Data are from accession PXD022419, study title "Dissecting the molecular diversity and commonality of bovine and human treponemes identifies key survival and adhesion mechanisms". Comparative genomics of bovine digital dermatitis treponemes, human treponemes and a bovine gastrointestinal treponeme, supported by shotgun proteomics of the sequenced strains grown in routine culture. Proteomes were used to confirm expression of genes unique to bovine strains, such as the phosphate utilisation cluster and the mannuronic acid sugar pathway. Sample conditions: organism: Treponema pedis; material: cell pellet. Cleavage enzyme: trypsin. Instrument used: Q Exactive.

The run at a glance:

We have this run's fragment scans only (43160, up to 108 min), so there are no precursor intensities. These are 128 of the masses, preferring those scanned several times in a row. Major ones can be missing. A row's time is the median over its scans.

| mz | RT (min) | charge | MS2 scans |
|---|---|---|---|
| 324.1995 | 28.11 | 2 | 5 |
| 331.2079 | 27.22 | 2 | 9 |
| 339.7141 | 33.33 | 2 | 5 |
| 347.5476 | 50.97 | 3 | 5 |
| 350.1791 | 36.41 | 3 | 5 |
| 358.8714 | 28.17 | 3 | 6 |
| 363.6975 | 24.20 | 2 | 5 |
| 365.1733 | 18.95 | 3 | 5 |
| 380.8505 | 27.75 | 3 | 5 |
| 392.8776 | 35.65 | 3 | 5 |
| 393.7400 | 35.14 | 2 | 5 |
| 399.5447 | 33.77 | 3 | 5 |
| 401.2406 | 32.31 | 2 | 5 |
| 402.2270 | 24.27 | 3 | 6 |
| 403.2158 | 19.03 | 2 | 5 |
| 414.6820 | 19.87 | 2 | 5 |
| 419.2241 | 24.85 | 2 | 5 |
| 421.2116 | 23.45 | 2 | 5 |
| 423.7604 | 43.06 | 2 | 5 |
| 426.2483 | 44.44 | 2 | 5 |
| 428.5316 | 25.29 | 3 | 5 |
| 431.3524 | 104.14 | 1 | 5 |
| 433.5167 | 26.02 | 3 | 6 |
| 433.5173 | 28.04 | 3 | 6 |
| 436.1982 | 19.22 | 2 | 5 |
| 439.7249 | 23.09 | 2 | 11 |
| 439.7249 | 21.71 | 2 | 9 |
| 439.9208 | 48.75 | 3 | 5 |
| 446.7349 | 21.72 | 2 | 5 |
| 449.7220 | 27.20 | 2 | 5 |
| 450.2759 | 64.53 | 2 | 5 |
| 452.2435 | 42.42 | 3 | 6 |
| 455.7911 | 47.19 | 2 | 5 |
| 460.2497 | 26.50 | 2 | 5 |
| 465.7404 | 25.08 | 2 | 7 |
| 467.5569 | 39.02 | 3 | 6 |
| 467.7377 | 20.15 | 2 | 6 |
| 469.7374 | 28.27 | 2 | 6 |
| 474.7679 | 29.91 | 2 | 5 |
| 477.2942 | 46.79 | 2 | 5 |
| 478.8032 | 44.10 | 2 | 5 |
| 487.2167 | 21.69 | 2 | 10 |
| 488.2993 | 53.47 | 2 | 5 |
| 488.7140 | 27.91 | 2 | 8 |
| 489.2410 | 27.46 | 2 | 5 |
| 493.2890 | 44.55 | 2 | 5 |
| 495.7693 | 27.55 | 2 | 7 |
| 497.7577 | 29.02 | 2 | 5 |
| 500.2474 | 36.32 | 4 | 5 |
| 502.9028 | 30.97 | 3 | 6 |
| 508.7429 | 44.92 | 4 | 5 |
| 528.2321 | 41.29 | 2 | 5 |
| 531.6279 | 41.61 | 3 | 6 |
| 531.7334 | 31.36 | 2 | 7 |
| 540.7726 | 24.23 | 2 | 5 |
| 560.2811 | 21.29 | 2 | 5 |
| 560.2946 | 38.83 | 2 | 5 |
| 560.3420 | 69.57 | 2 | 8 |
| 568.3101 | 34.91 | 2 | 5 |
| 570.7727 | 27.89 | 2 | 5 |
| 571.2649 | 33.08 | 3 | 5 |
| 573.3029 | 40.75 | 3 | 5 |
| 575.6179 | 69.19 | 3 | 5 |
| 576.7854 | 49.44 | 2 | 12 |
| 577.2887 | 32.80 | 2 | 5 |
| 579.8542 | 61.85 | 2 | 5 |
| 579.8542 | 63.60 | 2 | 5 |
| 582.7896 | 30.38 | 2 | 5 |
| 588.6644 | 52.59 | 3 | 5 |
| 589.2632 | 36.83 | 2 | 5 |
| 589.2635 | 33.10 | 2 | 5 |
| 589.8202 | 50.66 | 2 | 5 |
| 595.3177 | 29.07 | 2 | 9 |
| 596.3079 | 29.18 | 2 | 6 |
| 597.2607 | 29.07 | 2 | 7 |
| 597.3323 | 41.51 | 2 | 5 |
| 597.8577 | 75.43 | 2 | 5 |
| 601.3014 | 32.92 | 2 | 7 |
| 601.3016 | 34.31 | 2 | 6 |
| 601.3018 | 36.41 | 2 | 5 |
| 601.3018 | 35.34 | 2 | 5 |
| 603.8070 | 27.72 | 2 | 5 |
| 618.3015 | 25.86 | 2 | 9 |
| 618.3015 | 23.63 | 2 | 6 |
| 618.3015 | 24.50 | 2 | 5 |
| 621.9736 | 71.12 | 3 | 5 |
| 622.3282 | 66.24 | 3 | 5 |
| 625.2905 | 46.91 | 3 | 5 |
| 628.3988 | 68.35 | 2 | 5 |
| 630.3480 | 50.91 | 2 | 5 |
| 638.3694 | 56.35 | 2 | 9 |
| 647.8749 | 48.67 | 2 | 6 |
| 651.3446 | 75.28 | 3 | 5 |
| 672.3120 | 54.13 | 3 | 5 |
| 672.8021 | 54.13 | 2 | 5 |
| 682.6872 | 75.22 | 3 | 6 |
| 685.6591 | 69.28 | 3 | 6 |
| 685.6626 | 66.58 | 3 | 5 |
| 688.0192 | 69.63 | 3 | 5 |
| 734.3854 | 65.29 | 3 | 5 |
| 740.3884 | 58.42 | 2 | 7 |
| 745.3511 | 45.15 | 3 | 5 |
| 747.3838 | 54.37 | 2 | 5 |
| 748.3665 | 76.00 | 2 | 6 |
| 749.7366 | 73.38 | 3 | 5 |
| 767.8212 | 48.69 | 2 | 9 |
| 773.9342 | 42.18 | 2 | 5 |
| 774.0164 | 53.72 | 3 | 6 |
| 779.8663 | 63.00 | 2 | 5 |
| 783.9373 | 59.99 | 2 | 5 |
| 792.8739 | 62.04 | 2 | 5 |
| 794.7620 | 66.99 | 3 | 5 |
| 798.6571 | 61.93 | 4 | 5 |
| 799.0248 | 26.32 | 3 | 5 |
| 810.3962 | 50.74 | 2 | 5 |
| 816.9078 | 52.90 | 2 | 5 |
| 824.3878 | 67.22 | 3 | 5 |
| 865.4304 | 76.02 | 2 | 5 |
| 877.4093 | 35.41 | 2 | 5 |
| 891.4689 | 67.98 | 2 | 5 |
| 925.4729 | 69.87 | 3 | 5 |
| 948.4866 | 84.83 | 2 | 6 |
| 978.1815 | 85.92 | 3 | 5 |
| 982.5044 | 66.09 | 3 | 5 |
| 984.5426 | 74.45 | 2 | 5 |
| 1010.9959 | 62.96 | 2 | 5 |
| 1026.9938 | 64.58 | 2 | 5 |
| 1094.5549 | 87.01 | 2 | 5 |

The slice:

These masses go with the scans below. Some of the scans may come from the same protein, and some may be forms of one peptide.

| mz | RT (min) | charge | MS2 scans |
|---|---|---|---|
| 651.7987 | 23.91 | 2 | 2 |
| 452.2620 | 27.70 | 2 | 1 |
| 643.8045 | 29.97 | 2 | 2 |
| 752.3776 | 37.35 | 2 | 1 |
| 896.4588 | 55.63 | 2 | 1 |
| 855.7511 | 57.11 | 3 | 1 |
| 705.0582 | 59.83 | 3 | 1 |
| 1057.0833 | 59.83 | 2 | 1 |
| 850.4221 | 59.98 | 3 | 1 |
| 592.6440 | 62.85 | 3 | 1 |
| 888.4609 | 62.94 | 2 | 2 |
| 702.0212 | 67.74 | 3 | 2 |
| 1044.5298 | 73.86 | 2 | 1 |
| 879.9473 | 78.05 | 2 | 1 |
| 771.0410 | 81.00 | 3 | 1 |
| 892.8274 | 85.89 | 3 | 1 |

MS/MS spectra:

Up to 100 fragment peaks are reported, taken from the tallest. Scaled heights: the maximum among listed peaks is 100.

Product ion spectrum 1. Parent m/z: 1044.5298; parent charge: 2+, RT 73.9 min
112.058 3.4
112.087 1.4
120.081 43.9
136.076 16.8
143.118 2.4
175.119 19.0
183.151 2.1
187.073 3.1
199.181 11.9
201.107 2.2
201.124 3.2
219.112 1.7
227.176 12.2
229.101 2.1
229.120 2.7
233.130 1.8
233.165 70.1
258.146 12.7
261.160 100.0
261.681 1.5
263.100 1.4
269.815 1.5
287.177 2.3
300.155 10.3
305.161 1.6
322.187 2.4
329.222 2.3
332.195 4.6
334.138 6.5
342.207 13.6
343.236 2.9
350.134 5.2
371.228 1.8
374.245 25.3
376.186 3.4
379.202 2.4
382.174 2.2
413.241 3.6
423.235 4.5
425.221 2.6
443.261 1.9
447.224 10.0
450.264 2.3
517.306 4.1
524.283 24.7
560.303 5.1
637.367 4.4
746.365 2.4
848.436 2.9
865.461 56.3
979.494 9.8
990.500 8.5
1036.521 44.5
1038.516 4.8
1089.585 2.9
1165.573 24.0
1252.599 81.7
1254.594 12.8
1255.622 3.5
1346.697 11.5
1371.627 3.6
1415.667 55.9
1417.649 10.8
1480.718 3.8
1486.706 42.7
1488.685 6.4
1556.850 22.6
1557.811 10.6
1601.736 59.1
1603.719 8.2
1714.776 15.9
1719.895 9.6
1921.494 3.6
Candidate: FLLLDAYSEGNPMITTFR
Conf.: very high, 99%
Fragment matches:
261.160	b2
1252.599	y11
233.165	a2
1601.736	y14
865.461	y7
1415.667	y12
1036.521	y9
120.081	imm F
1486.706	y13
374.245	b3
524.283	y4
1165.573	y10
175.119	y1
136.076	imm Y
227.176	int LL
199.181	int LL-CO
300.155	int LDA
447.224	int MITT
979.494	y8
350.134	int DAY
423.235	y3
637.367	y5
413.241	int LLDA
201.124	int LD-CO
187.073	int DA
848.436	y7-NH3
229.120	int LD
322.187	y2
201.107	int PM-CO
229.101	int PM
305.161	y2-NH3
112.087	imm R-NH3

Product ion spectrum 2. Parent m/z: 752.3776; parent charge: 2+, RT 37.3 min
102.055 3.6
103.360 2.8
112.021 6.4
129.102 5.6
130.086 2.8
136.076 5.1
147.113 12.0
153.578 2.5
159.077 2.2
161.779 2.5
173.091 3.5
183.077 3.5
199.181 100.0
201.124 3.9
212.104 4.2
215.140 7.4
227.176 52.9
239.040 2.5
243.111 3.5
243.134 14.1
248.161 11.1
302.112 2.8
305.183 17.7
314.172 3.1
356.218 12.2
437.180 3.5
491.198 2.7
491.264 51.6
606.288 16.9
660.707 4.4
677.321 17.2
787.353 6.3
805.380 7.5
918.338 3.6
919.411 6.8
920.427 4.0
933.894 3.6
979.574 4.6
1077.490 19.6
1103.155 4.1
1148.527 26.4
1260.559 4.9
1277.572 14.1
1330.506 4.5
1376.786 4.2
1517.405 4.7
Candidate: ILEAGTNQADWGTK
Conf.: very high, 99%
Fragment matches:
199.181	a2
227.176	b2
491.264	y4
1148.527	y11
1077.490	y10
305.183	y3
677.321	y6
606.288	y5
1277.572	y12
243.134	int LE
356.218	b3
147.113	y1
248.161	y2
805.380	y7
215.140	int LE-CO
919.411	y8
129.102	y1-H2O
1260.559	y12-NH3
102.055	imm E
243.111	int NQ
314.172	int LEA
302.112	int DW
130.086	y1-NH3
159.077	int GT

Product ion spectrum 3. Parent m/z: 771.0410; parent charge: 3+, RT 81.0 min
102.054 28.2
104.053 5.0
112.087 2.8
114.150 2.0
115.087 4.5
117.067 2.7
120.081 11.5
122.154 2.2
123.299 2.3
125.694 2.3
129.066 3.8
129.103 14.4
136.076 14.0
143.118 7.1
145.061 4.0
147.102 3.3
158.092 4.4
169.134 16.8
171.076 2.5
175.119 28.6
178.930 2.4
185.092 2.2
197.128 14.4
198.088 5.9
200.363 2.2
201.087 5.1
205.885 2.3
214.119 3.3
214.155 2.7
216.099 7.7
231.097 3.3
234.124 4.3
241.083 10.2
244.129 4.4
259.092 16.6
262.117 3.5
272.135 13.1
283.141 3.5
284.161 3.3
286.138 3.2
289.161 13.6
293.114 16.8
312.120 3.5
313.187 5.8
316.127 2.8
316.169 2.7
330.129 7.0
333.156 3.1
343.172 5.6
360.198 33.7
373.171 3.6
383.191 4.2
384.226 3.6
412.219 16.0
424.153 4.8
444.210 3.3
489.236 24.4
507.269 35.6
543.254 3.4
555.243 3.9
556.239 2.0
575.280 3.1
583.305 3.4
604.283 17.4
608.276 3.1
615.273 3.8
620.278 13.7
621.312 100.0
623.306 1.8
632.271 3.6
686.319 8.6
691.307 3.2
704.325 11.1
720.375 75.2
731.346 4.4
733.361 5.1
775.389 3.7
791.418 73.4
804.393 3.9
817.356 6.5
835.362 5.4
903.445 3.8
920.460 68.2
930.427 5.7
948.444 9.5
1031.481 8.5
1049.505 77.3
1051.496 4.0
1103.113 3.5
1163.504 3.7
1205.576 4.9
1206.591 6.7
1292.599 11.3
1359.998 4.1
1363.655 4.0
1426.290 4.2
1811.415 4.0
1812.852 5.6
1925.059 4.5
Candidate: AGSPVYEMLASGVEEAVNFANR
Conf.: very high, 99%
Fragment matches:
621.312	y5
1049.505	y9
720.375	y6
791.418	y7
920.460	y8
507.269	y4
360.198	y3
175.119	y1
102.054	imm E
489.236	int PVYE
604.283	y5-NH3
293.114	int YE
169.134	int PV-CO
259.092	int EE
412.219	b5
197.128	int PV
136.076	imm Y
289.161	y2
272.135	y2-NH3
120.081	imm F
1292.599	y12
704.325	b7
241.083	int EE-H2O
948.444	b9
686.319	b7-H2O
1031.481	y9-H2O
216.099	b3
330.129	int EEA
817.356	b8-H2O
198.088	b3-H2O
930.427	b9-H2O
343.172	y3-NH3
835.362	b8
733.361	int PVYEML
201.087	int EA
104.053	imm M
1205.576	y11
424.153	int YEM
244.129	int SGV
158.092	y1-NH3
234.124	int NF-CO
1363.655	y13
145.061	int GS
804.393	y15 2+
129.066	b2
903.445	y8-NH3
384.226	a5
373.171	int SGVE
262.117	int NF
312.120	int EEA-H2O
284.161	int SPV
231.097	int EE-CO
214.119	int VN
286.138	int GVE
333.156	int NFA
575.280	b6
112.087	imm R-NH3
117.067	int GS-CO
316.169	int MLA
185.092	int SP

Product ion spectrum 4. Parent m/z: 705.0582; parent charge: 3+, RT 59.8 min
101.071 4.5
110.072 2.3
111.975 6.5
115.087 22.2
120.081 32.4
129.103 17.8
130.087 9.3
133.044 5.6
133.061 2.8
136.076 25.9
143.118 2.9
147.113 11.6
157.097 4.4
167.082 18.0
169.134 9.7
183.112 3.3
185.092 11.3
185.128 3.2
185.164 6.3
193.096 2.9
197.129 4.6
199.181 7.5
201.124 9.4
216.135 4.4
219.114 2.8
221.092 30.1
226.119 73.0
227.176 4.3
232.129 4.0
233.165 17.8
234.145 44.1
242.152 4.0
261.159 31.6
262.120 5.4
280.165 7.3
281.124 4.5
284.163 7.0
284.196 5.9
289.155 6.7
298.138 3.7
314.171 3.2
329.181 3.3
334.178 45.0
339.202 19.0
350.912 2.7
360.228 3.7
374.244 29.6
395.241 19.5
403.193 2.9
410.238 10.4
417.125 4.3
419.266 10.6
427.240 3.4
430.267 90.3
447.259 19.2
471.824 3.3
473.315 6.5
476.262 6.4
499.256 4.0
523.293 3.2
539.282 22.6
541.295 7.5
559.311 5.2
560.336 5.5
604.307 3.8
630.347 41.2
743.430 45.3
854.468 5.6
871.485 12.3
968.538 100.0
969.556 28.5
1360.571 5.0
Candidate: YGLIISSNPSLPQIAEPVSK
Conf.: very high, 99%
Fragment matches:
968.538	y9
430.267	y4
226.119	int PQ
743.430	y7
334.178	b3
234.145	y2
630.347	y6
221.092	b2
136.076	imm Y
539.282	int PQIAE
447.259	b4
339.202	int LPQ
167.082	int PS-H2O
129.103	y1-H2O
871.485	y8
147.113	y1
185.092	int PS
419.266	a4
410.238	int PQIA
169.134	int PV-CO
201.124	int IS
130.087	y1-NH3
199.181	int LI-CO
541.295	y5-H2O
284.163	int PVS
476.262	y9-NH3 2+
284.196	int GLI
854.468	y8-NH3
560.336	b5
559.311	y5
197.129	int PV
101.071	imm Q
157.097	int PS-CO
216.135	y2-H2O
227.176	int LI
242.152	int QI
298.138	int AEP
427.240	y8-H2O 2+
183.112	int IS-H2O
314.171	int IAE
185.128	int IA
193.096	a2

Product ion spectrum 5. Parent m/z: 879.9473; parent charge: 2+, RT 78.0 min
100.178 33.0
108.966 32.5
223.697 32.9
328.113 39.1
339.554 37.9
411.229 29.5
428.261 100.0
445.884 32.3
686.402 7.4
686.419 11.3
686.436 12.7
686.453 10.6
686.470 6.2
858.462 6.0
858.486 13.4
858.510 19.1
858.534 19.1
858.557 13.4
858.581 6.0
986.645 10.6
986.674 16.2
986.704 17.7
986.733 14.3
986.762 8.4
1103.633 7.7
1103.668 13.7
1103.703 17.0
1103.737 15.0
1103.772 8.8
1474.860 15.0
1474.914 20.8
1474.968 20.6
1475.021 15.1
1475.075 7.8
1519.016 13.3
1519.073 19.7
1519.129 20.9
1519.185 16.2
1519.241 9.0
Candidate: [Gln->pyro-Glu]-QTDSQMNIAVFLPGVR
Conf.: low, 60%
Next best: none of these - low, 40%
Fragment matches:
428.261	y4
328.113	b3
411.229	y4-NH3
858.510	y8

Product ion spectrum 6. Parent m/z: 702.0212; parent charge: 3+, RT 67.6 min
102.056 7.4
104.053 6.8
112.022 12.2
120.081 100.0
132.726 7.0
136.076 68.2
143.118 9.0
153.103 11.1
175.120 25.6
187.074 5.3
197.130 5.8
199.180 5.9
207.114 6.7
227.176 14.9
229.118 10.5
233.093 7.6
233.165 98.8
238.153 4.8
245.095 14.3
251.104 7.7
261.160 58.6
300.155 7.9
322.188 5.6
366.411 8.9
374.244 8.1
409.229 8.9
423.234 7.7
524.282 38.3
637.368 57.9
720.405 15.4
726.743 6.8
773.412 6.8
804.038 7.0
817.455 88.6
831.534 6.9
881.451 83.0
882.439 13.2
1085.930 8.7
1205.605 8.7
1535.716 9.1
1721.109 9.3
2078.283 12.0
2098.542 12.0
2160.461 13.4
Against scan 1, this peptide measures about 16.00 Da heavier. The peaks in common include scan 1's b2, b3, y1, y2, y3, y4 and y5. Shifted by that mass: that scan's y7 to 881.451.
Candidate: FLLLDAYSEGNPM[Oxidation]ITTFR
Conf.: high, 90%
Fragment matches:
120.081	imm F
233.165	a2
817.455	y7-CH4SO
881.451	y7
136.076	imm Y
261.160	b2
637.368	y5
524.282	y4
175.120	y1
720.405	y6-CH4SO
227.176	int LL
245.095	int PM[Oxidation]
229.118	int LD
374.244	b3
300.155	int LDA
251.104	int YS
423.234	y3
233.093	int YS-H2O
102.056	imm E
104.053	imm M
199.180	int LL-CO
322.188	y2

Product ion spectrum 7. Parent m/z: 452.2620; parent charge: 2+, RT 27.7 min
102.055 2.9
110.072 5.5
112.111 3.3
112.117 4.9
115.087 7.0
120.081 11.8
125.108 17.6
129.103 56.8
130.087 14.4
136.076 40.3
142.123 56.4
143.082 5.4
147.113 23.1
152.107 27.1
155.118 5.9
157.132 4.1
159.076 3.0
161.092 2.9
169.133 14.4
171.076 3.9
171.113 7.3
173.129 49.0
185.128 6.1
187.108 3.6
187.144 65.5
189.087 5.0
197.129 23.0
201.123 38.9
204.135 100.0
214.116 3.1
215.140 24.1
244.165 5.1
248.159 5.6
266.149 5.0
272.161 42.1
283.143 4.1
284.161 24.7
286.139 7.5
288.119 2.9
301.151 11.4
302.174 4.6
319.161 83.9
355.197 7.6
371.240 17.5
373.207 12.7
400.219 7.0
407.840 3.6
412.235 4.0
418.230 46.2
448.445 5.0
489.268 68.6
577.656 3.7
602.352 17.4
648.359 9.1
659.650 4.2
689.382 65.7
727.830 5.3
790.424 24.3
Candidate: LTSLAVDGK
Conf.: very high, 99%
Fragment matches:
204.135	y2
319.161	y3
489.268	y5
689.382	y7
187.144	a2
129.103	y1-H2O
173.129	int SL-CO
418.230	y4
272.161	int SLA
201.123	int SL
284.161	b3-H2O
790.424	y8
215.140	b2
147.113	y1
197.129	b2-H2O
602.352	y6
130.087	y1-NH3
373.207	int TSLA
301.151	y3-H2O
286.139	int AVD
171.113	int AV
400.219	y4-H2O
185.128	int LA
189.087	int TS
302.174	b3
157.132	int LA-CO
171.076	int TS-H2O
187.108	y2-NH3
161.092	int TS-CO

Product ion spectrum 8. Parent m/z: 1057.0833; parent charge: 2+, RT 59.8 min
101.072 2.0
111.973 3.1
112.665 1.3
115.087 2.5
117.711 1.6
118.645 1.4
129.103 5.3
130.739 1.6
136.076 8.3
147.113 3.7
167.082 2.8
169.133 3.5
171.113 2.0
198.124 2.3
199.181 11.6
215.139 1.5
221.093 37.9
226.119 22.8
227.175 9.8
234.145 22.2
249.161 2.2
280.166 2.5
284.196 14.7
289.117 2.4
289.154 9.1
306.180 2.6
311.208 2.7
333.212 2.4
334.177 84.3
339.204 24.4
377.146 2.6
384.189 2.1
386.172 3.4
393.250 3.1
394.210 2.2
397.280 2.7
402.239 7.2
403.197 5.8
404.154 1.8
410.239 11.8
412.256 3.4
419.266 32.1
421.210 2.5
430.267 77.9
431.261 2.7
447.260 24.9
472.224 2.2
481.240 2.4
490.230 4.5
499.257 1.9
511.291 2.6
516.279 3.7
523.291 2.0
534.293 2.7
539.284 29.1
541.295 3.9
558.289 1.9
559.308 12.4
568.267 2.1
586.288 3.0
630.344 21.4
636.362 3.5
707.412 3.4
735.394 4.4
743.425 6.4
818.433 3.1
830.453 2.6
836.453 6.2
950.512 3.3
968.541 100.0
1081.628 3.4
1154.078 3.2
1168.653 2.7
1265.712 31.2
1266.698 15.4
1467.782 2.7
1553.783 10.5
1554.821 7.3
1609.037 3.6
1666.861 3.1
The same neutral mass as scan 4, at another charge and at about the same time. Shared peaks include scan 4's b4, y1, y2, y4, y5, y6, y7 and y9.
Candidate: YGLIISSNPSLPQIAEPVSK
Conf.: high, 95%
Fragment matches:
968.541	y9
334.177	b3
430.267	y4
221.093	b2
419.266	a4
1265.712	y12
539.284	int PQIAE
447.260	b4
339.204	int LPQ
226.119	int PQ
234.145	y2
630.344	y6
284.196	int GLI
559.308	y5
410.239	int PQIA
199.181	int LI-CO
227.175	int LI
136.076	imm Y
743.425	y7
129.103	y1-H2O
541.295	y5-H2O
147.113	y1
1081.628	y10
412.256	y4-H2O
1666.861	b16-NH3
397.280	int GLII
1168.653	y11
306.180	a3
333.212	y3
289.117	int SSN
198.124	int PQ-CO
171.113	int GL
101.072	imm Q
523.291	int PSLPQ

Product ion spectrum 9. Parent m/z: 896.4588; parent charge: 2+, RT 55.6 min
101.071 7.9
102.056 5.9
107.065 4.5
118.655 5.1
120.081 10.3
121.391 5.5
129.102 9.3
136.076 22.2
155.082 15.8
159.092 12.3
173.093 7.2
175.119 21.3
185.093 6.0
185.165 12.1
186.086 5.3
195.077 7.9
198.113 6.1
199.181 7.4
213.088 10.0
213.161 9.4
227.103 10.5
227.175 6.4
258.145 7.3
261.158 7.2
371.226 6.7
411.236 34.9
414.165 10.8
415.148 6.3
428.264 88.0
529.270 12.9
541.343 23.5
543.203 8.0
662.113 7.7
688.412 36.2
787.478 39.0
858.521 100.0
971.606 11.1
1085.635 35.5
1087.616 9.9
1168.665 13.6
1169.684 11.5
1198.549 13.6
Candidate: QTDSQM[Oxidation]NIAVFLPGVR
Conf.: very high, 99%
Fragment matches:
858.521	y8
428.264	y4
787.478	y7
688.412	y6
1085.635	y10
411.236	y4-NH3
541.343	y5
175.119	y1
155.082	int PG
971.606	y9
414.165	b4-H2O
120.081	imm F
213.088	b2-NH3
543.203	b5-NH3
101.071	a1
261.158	int FL
415.148	b4-NH3

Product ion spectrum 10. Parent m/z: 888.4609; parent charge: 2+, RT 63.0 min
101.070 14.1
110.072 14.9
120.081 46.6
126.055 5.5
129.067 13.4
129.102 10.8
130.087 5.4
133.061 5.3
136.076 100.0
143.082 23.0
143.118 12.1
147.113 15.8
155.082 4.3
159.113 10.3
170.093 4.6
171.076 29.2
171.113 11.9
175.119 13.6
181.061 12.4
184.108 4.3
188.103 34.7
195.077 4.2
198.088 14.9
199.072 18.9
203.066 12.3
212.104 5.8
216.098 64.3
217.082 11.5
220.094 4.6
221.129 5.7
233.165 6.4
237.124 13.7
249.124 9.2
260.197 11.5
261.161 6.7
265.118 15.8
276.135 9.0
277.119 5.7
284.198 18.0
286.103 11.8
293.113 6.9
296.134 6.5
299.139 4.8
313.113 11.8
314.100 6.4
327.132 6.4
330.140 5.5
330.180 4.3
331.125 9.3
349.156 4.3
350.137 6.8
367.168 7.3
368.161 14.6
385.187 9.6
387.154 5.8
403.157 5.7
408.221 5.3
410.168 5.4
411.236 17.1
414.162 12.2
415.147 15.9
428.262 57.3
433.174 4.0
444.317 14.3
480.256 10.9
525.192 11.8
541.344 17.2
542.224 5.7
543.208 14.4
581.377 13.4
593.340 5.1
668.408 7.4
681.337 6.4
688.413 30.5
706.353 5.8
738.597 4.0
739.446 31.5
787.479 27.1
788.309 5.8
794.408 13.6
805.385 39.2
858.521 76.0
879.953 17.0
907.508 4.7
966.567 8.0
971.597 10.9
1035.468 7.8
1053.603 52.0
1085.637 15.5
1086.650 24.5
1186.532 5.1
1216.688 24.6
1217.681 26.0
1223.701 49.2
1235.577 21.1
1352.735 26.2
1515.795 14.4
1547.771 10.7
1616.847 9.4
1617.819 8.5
Relative to scan 9, the neutral mass is about 16.00 Da lighter. The peaks in common include that scan's y1, y4, y5, y6, y7, y8, y9 and y10.
Candidate: QTDSQMNIAVFLPGVR
Conf.: very high, 99%
Fragment matches:
858.521	y8
428.262	y4
120.081	imm F
688.413	y6
787.479	y7
1217.681	y11 M+1
1216.688	y11
1235.577	b11
284.198	int IAV
541.344	y5
411.236	y4-NH3
879.953	p-NH3 2+
415.147	b4-NH3
1085.637	y10
543.208	b5-NH3
101.070	a1
175.119	y1
414.162	b4-H2O
971.597	y9
327.132	b3-H2O
212.104	b2-H2O
542.224	b5-H2O
Looks chimeric with: NTDSTFGYYTYEGISNIASHAIIK/3 at m/z 889.10, with y1 147.113, b2 216.098, y2 260.197, b3 331.125, y4 444.317, y5 581.377, y6 668.408, y7 739.446, y9 966.567, y10 1053.603

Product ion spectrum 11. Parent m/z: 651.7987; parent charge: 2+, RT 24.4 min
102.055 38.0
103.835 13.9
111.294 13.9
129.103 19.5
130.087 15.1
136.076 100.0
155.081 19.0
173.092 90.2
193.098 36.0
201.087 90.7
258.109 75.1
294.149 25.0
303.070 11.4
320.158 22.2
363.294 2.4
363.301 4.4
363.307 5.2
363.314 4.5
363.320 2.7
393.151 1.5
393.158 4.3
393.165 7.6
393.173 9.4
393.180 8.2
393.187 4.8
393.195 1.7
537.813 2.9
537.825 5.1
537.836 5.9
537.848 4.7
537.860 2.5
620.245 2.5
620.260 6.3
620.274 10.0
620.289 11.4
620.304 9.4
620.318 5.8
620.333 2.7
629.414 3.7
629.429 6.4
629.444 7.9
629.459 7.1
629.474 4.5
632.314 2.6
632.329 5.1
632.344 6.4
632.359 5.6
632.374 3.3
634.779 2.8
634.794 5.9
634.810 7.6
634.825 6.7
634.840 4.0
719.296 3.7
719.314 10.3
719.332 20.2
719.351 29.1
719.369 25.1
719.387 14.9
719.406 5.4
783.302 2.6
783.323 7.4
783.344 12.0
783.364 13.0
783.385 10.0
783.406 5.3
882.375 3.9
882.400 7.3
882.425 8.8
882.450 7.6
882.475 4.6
Candidate: AEGYVVSSSEM[Oxidation]K
Conf.: high, 90%
Fragment matches:
136.076	imm Y
201.087	b2
173.092	a2
258.109	b3
102.055	imm E
294.149	y2
129.103	y1-H2O
130.087	y1-NH3
783.364	y7
620.289	y6-CH4SO
882.425	y8

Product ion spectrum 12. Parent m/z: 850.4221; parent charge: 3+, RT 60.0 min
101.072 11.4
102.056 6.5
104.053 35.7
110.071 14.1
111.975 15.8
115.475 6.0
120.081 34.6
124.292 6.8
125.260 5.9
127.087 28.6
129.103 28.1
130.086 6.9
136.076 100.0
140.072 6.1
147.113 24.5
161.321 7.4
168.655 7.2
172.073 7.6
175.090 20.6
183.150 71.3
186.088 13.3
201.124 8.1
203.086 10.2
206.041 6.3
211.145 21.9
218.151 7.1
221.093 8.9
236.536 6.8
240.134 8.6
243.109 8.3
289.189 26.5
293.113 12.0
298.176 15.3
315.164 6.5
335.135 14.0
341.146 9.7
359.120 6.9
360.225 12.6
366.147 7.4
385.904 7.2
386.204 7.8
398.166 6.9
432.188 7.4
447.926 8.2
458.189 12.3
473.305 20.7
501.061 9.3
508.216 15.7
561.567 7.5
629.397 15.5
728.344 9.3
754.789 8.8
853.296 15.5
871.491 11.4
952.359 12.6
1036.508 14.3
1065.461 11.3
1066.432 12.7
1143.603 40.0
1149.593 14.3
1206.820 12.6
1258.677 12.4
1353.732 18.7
Candidate: AMYEDGADVIMPISGGANQGVLAAAK
Conf.: very high, 99%
Fragment matches:
136.076	imm Y
183.150	int PI-CO
1143.603	y13
104.053	imm M
129.103	y1-H2O
289.189	y3
147.113	y1
211.145	int PI
473.305	y5
175.090	a2
1353.732	y15
853.296	b8
629.397	y7
298.176	int PIS
186.088	int AN
360.225	y4
952.359	b9
293.113	int YE
871.491	y9
101.072	imm Q
1065.461	b10
203.086	b2
243.109	int NQ
201.124	y2-NH3
366.147	b3
218.151	y2
359.120	int DGAD
130.086	y1-NH3
102.056	imm E
315.164	int ISGG

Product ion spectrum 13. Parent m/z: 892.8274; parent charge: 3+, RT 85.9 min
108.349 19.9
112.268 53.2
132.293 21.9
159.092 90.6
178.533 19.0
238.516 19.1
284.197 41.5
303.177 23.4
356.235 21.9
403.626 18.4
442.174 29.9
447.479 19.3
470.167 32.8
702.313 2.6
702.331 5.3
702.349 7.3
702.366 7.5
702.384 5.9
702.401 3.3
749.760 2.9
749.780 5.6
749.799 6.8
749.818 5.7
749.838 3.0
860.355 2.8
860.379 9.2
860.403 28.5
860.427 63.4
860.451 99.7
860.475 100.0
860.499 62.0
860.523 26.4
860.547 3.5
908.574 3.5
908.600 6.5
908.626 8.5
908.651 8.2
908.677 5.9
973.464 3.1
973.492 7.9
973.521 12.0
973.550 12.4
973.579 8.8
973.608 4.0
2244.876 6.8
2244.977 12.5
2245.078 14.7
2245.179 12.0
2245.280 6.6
Candidate: none found

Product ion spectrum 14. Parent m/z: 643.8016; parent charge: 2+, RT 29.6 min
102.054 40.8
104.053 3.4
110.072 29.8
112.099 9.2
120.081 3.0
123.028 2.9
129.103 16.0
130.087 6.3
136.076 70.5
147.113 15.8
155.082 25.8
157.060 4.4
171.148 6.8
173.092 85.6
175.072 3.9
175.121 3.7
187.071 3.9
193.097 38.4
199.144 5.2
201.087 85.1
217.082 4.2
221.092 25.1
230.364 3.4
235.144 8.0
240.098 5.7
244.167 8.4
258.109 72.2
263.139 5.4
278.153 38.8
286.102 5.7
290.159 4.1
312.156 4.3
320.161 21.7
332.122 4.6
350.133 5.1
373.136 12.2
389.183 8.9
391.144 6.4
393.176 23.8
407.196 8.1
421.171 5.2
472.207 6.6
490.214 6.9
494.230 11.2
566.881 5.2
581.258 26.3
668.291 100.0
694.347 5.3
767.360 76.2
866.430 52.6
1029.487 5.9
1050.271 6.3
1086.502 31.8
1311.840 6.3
Relative to scan 11, this peptide measures about 15.99 Da lighter. The peaks in common include that scan's b2 and b3. Moved by the same mass: that scan's y2 to 278.153, y7 to 767.360, y8 to 866.430.
Candidate: AEGYVVSSSEMK
Conf.: very high, 99%
Fragment matches:
668.291	y6
173.092	a2
201.087	b2
767.360	y7
258.109	b3
136.076	imm Y
866.430	y8
102.054	imm E
278.153	y2
193.097	int GY-CO
1086.502	y10
581.258	y5
221.092	int GY
393.176	a4
320.161	int GYV
129.103	y1-H2O
147.113	y1
494.230	y4
389.183	y3-H2O
407.196	y3
235.144	int YV-CO
171.148	int VV-CO
391.144	int SSSE
130.087	y1-NH3
1029.487	y9
240.098	b3-H2O
263.139	int YV
421.171	b4
199.144	int VV
350.133	int EGY
332.122	int EGY-H2O
157.060	int SS-H2O
217.082	int SE
187.071	int EG
175.072	int SS
104.053	imm M

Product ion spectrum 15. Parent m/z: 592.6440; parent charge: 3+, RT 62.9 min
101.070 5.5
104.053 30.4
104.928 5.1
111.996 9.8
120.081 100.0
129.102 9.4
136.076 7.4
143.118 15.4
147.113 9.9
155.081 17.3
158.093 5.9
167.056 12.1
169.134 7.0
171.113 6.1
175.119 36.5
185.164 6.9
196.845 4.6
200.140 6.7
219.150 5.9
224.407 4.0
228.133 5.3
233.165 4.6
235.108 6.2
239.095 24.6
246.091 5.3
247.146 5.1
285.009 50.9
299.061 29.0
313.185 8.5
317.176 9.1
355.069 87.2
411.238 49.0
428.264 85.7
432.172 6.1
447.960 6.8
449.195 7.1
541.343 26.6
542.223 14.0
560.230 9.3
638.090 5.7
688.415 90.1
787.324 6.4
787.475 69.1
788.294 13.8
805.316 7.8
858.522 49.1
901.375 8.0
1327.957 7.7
Same neutral mass as scan 10, in a different charge state and at about the same time. Shared peaks include that scan's y1, y4, y5, y6, y7 and y8.
Candidate: QTDSQMNIAVFLPGVR
Conf.: very high, 99%
Fragment matches:
120.081	imm F
688.415	y6
428.264	y4
787.475	y7
858.522	y8
411.238	y4-NH3
175.119	y1
104.053	imm M
541.343	y5
155.081	int PG
143.118	int AV-CO
542.223	b5-H2O
788.294	b7-NH3
560.230	b5
901.375	b8-NH3
805.316	b7
200.140	int NI-CO
171.113	int AV
432.172	b4
158.093	y1-NH3
219.150	int VF-CO
101.070	a1
228.133	int NI
246.091	int MN
247.146	int VF

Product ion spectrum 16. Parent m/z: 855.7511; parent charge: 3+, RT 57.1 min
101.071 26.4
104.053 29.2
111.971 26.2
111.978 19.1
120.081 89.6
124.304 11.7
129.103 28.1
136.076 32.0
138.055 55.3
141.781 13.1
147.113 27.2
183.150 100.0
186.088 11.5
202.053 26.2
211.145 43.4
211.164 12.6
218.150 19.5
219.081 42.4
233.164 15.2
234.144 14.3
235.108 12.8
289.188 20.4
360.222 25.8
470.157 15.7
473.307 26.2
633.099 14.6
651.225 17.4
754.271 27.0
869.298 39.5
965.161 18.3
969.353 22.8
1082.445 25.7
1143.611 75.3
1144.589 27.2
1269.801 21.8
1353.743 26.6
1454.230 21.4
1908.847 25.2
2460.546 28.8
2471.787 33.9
Compared with scan 12, the neutral mass is about 15.99 Da heavier. Shared peaks include that scan's y1, y2, y3, y4, y5, y13 and y15. Moved by the same mass: that scan's b8 to 869.298.
Candidate: AM[Oxidation]YEDGADVIMPISGGANQGVLAAAK
Conf.: high, 90%
Fragment matches:
1143.611	y13
219.081	b2
869.298	b8
136.076	imm Y
104.053	imm M
129.103	y1-H2O
147.113	y1
754.271	b7
1353.743	y15
101.071	imm Q
473.307	y5
360.222	y4
289.188	y3
218.150	y2
186.088	int GGA

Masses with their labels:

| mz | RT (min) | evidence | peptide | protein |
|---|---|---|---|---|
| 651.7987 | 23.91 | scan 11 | AEGYVVSSSEM[Oxidation]K | Lipoprotein (S6A8B8) |
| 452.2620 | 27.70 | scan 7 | LTSLAVDGK | Lipoprotein (S6A8B8) |
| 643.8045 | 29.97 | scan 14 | AEGYVVSSSEMK | Lipoprotein (S6A8B8) |
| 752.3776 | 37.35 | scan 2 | ILEAGTNQADWGTK | Lipoprotein (S6A8B8) |
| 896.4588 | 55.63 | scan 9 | QTDSQM[Oxidation]NIAVFLPGVR | Lipoprotein (S6A8B8) |
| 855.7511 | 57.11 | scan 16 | AM[Oxidation]YEDGADVIMPISGGANQGVLAAAK | Lipoprotein (S6A8B8) |
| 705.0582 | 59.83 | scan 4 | YGLIISSNPSLPQIAEPVSK | Lipoprotein (S6A8B8) |
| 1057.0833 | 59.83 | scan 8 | YGLIISSNPSLPQIAEPVSK | Lipoprotein (S6A8B8) |
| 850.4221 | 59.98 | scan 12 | AMYEDGADVIMPISGGANQGVLAAAK | Lipoprotein (S6A8B8) |
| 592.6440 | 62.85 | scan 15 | QTDSQMNIAVFLPGVR | Lipoprotein (S6A8B8) |
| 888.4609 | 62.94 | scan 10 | QTDSQMNIAVFLPGVR | Lipoprotein (S6A8B8) |
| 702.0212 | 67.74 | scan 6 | FLLLDAYSEGNPM[Oxidation]ITTFR | Lipoprotein (S6A8B8) |
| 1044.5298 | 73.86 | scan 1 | FLLLDAYSEGNPMITTFR | Lipoprotein (S6A8B8) |
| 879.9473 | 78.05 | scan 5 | [Gln->pyro-Glu]-QTDSQMNIAVFLPGVR (uncertain) | Lipoprotein (S6A8B8), if the peptide is right |
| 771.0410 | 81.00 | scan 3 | AGSPVYEMLASGVEEAVNFANR | Lipoprotein (S6A8B8) |
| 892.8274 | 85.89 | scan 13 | not assigned | - |

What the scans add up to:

- Scans 1, 2, 3, 4, 6, 7, 8, 9, 10, 11, 12, 14, 15 and 16: 8 peptides of Lipoprotein (TPE_1058, S6A8B8, Treponema pedis). These scans cover residues 27-64, 73-115, 122-139, 222-247 and 264-275 of its 345 residues. Scan 5 may belong here too.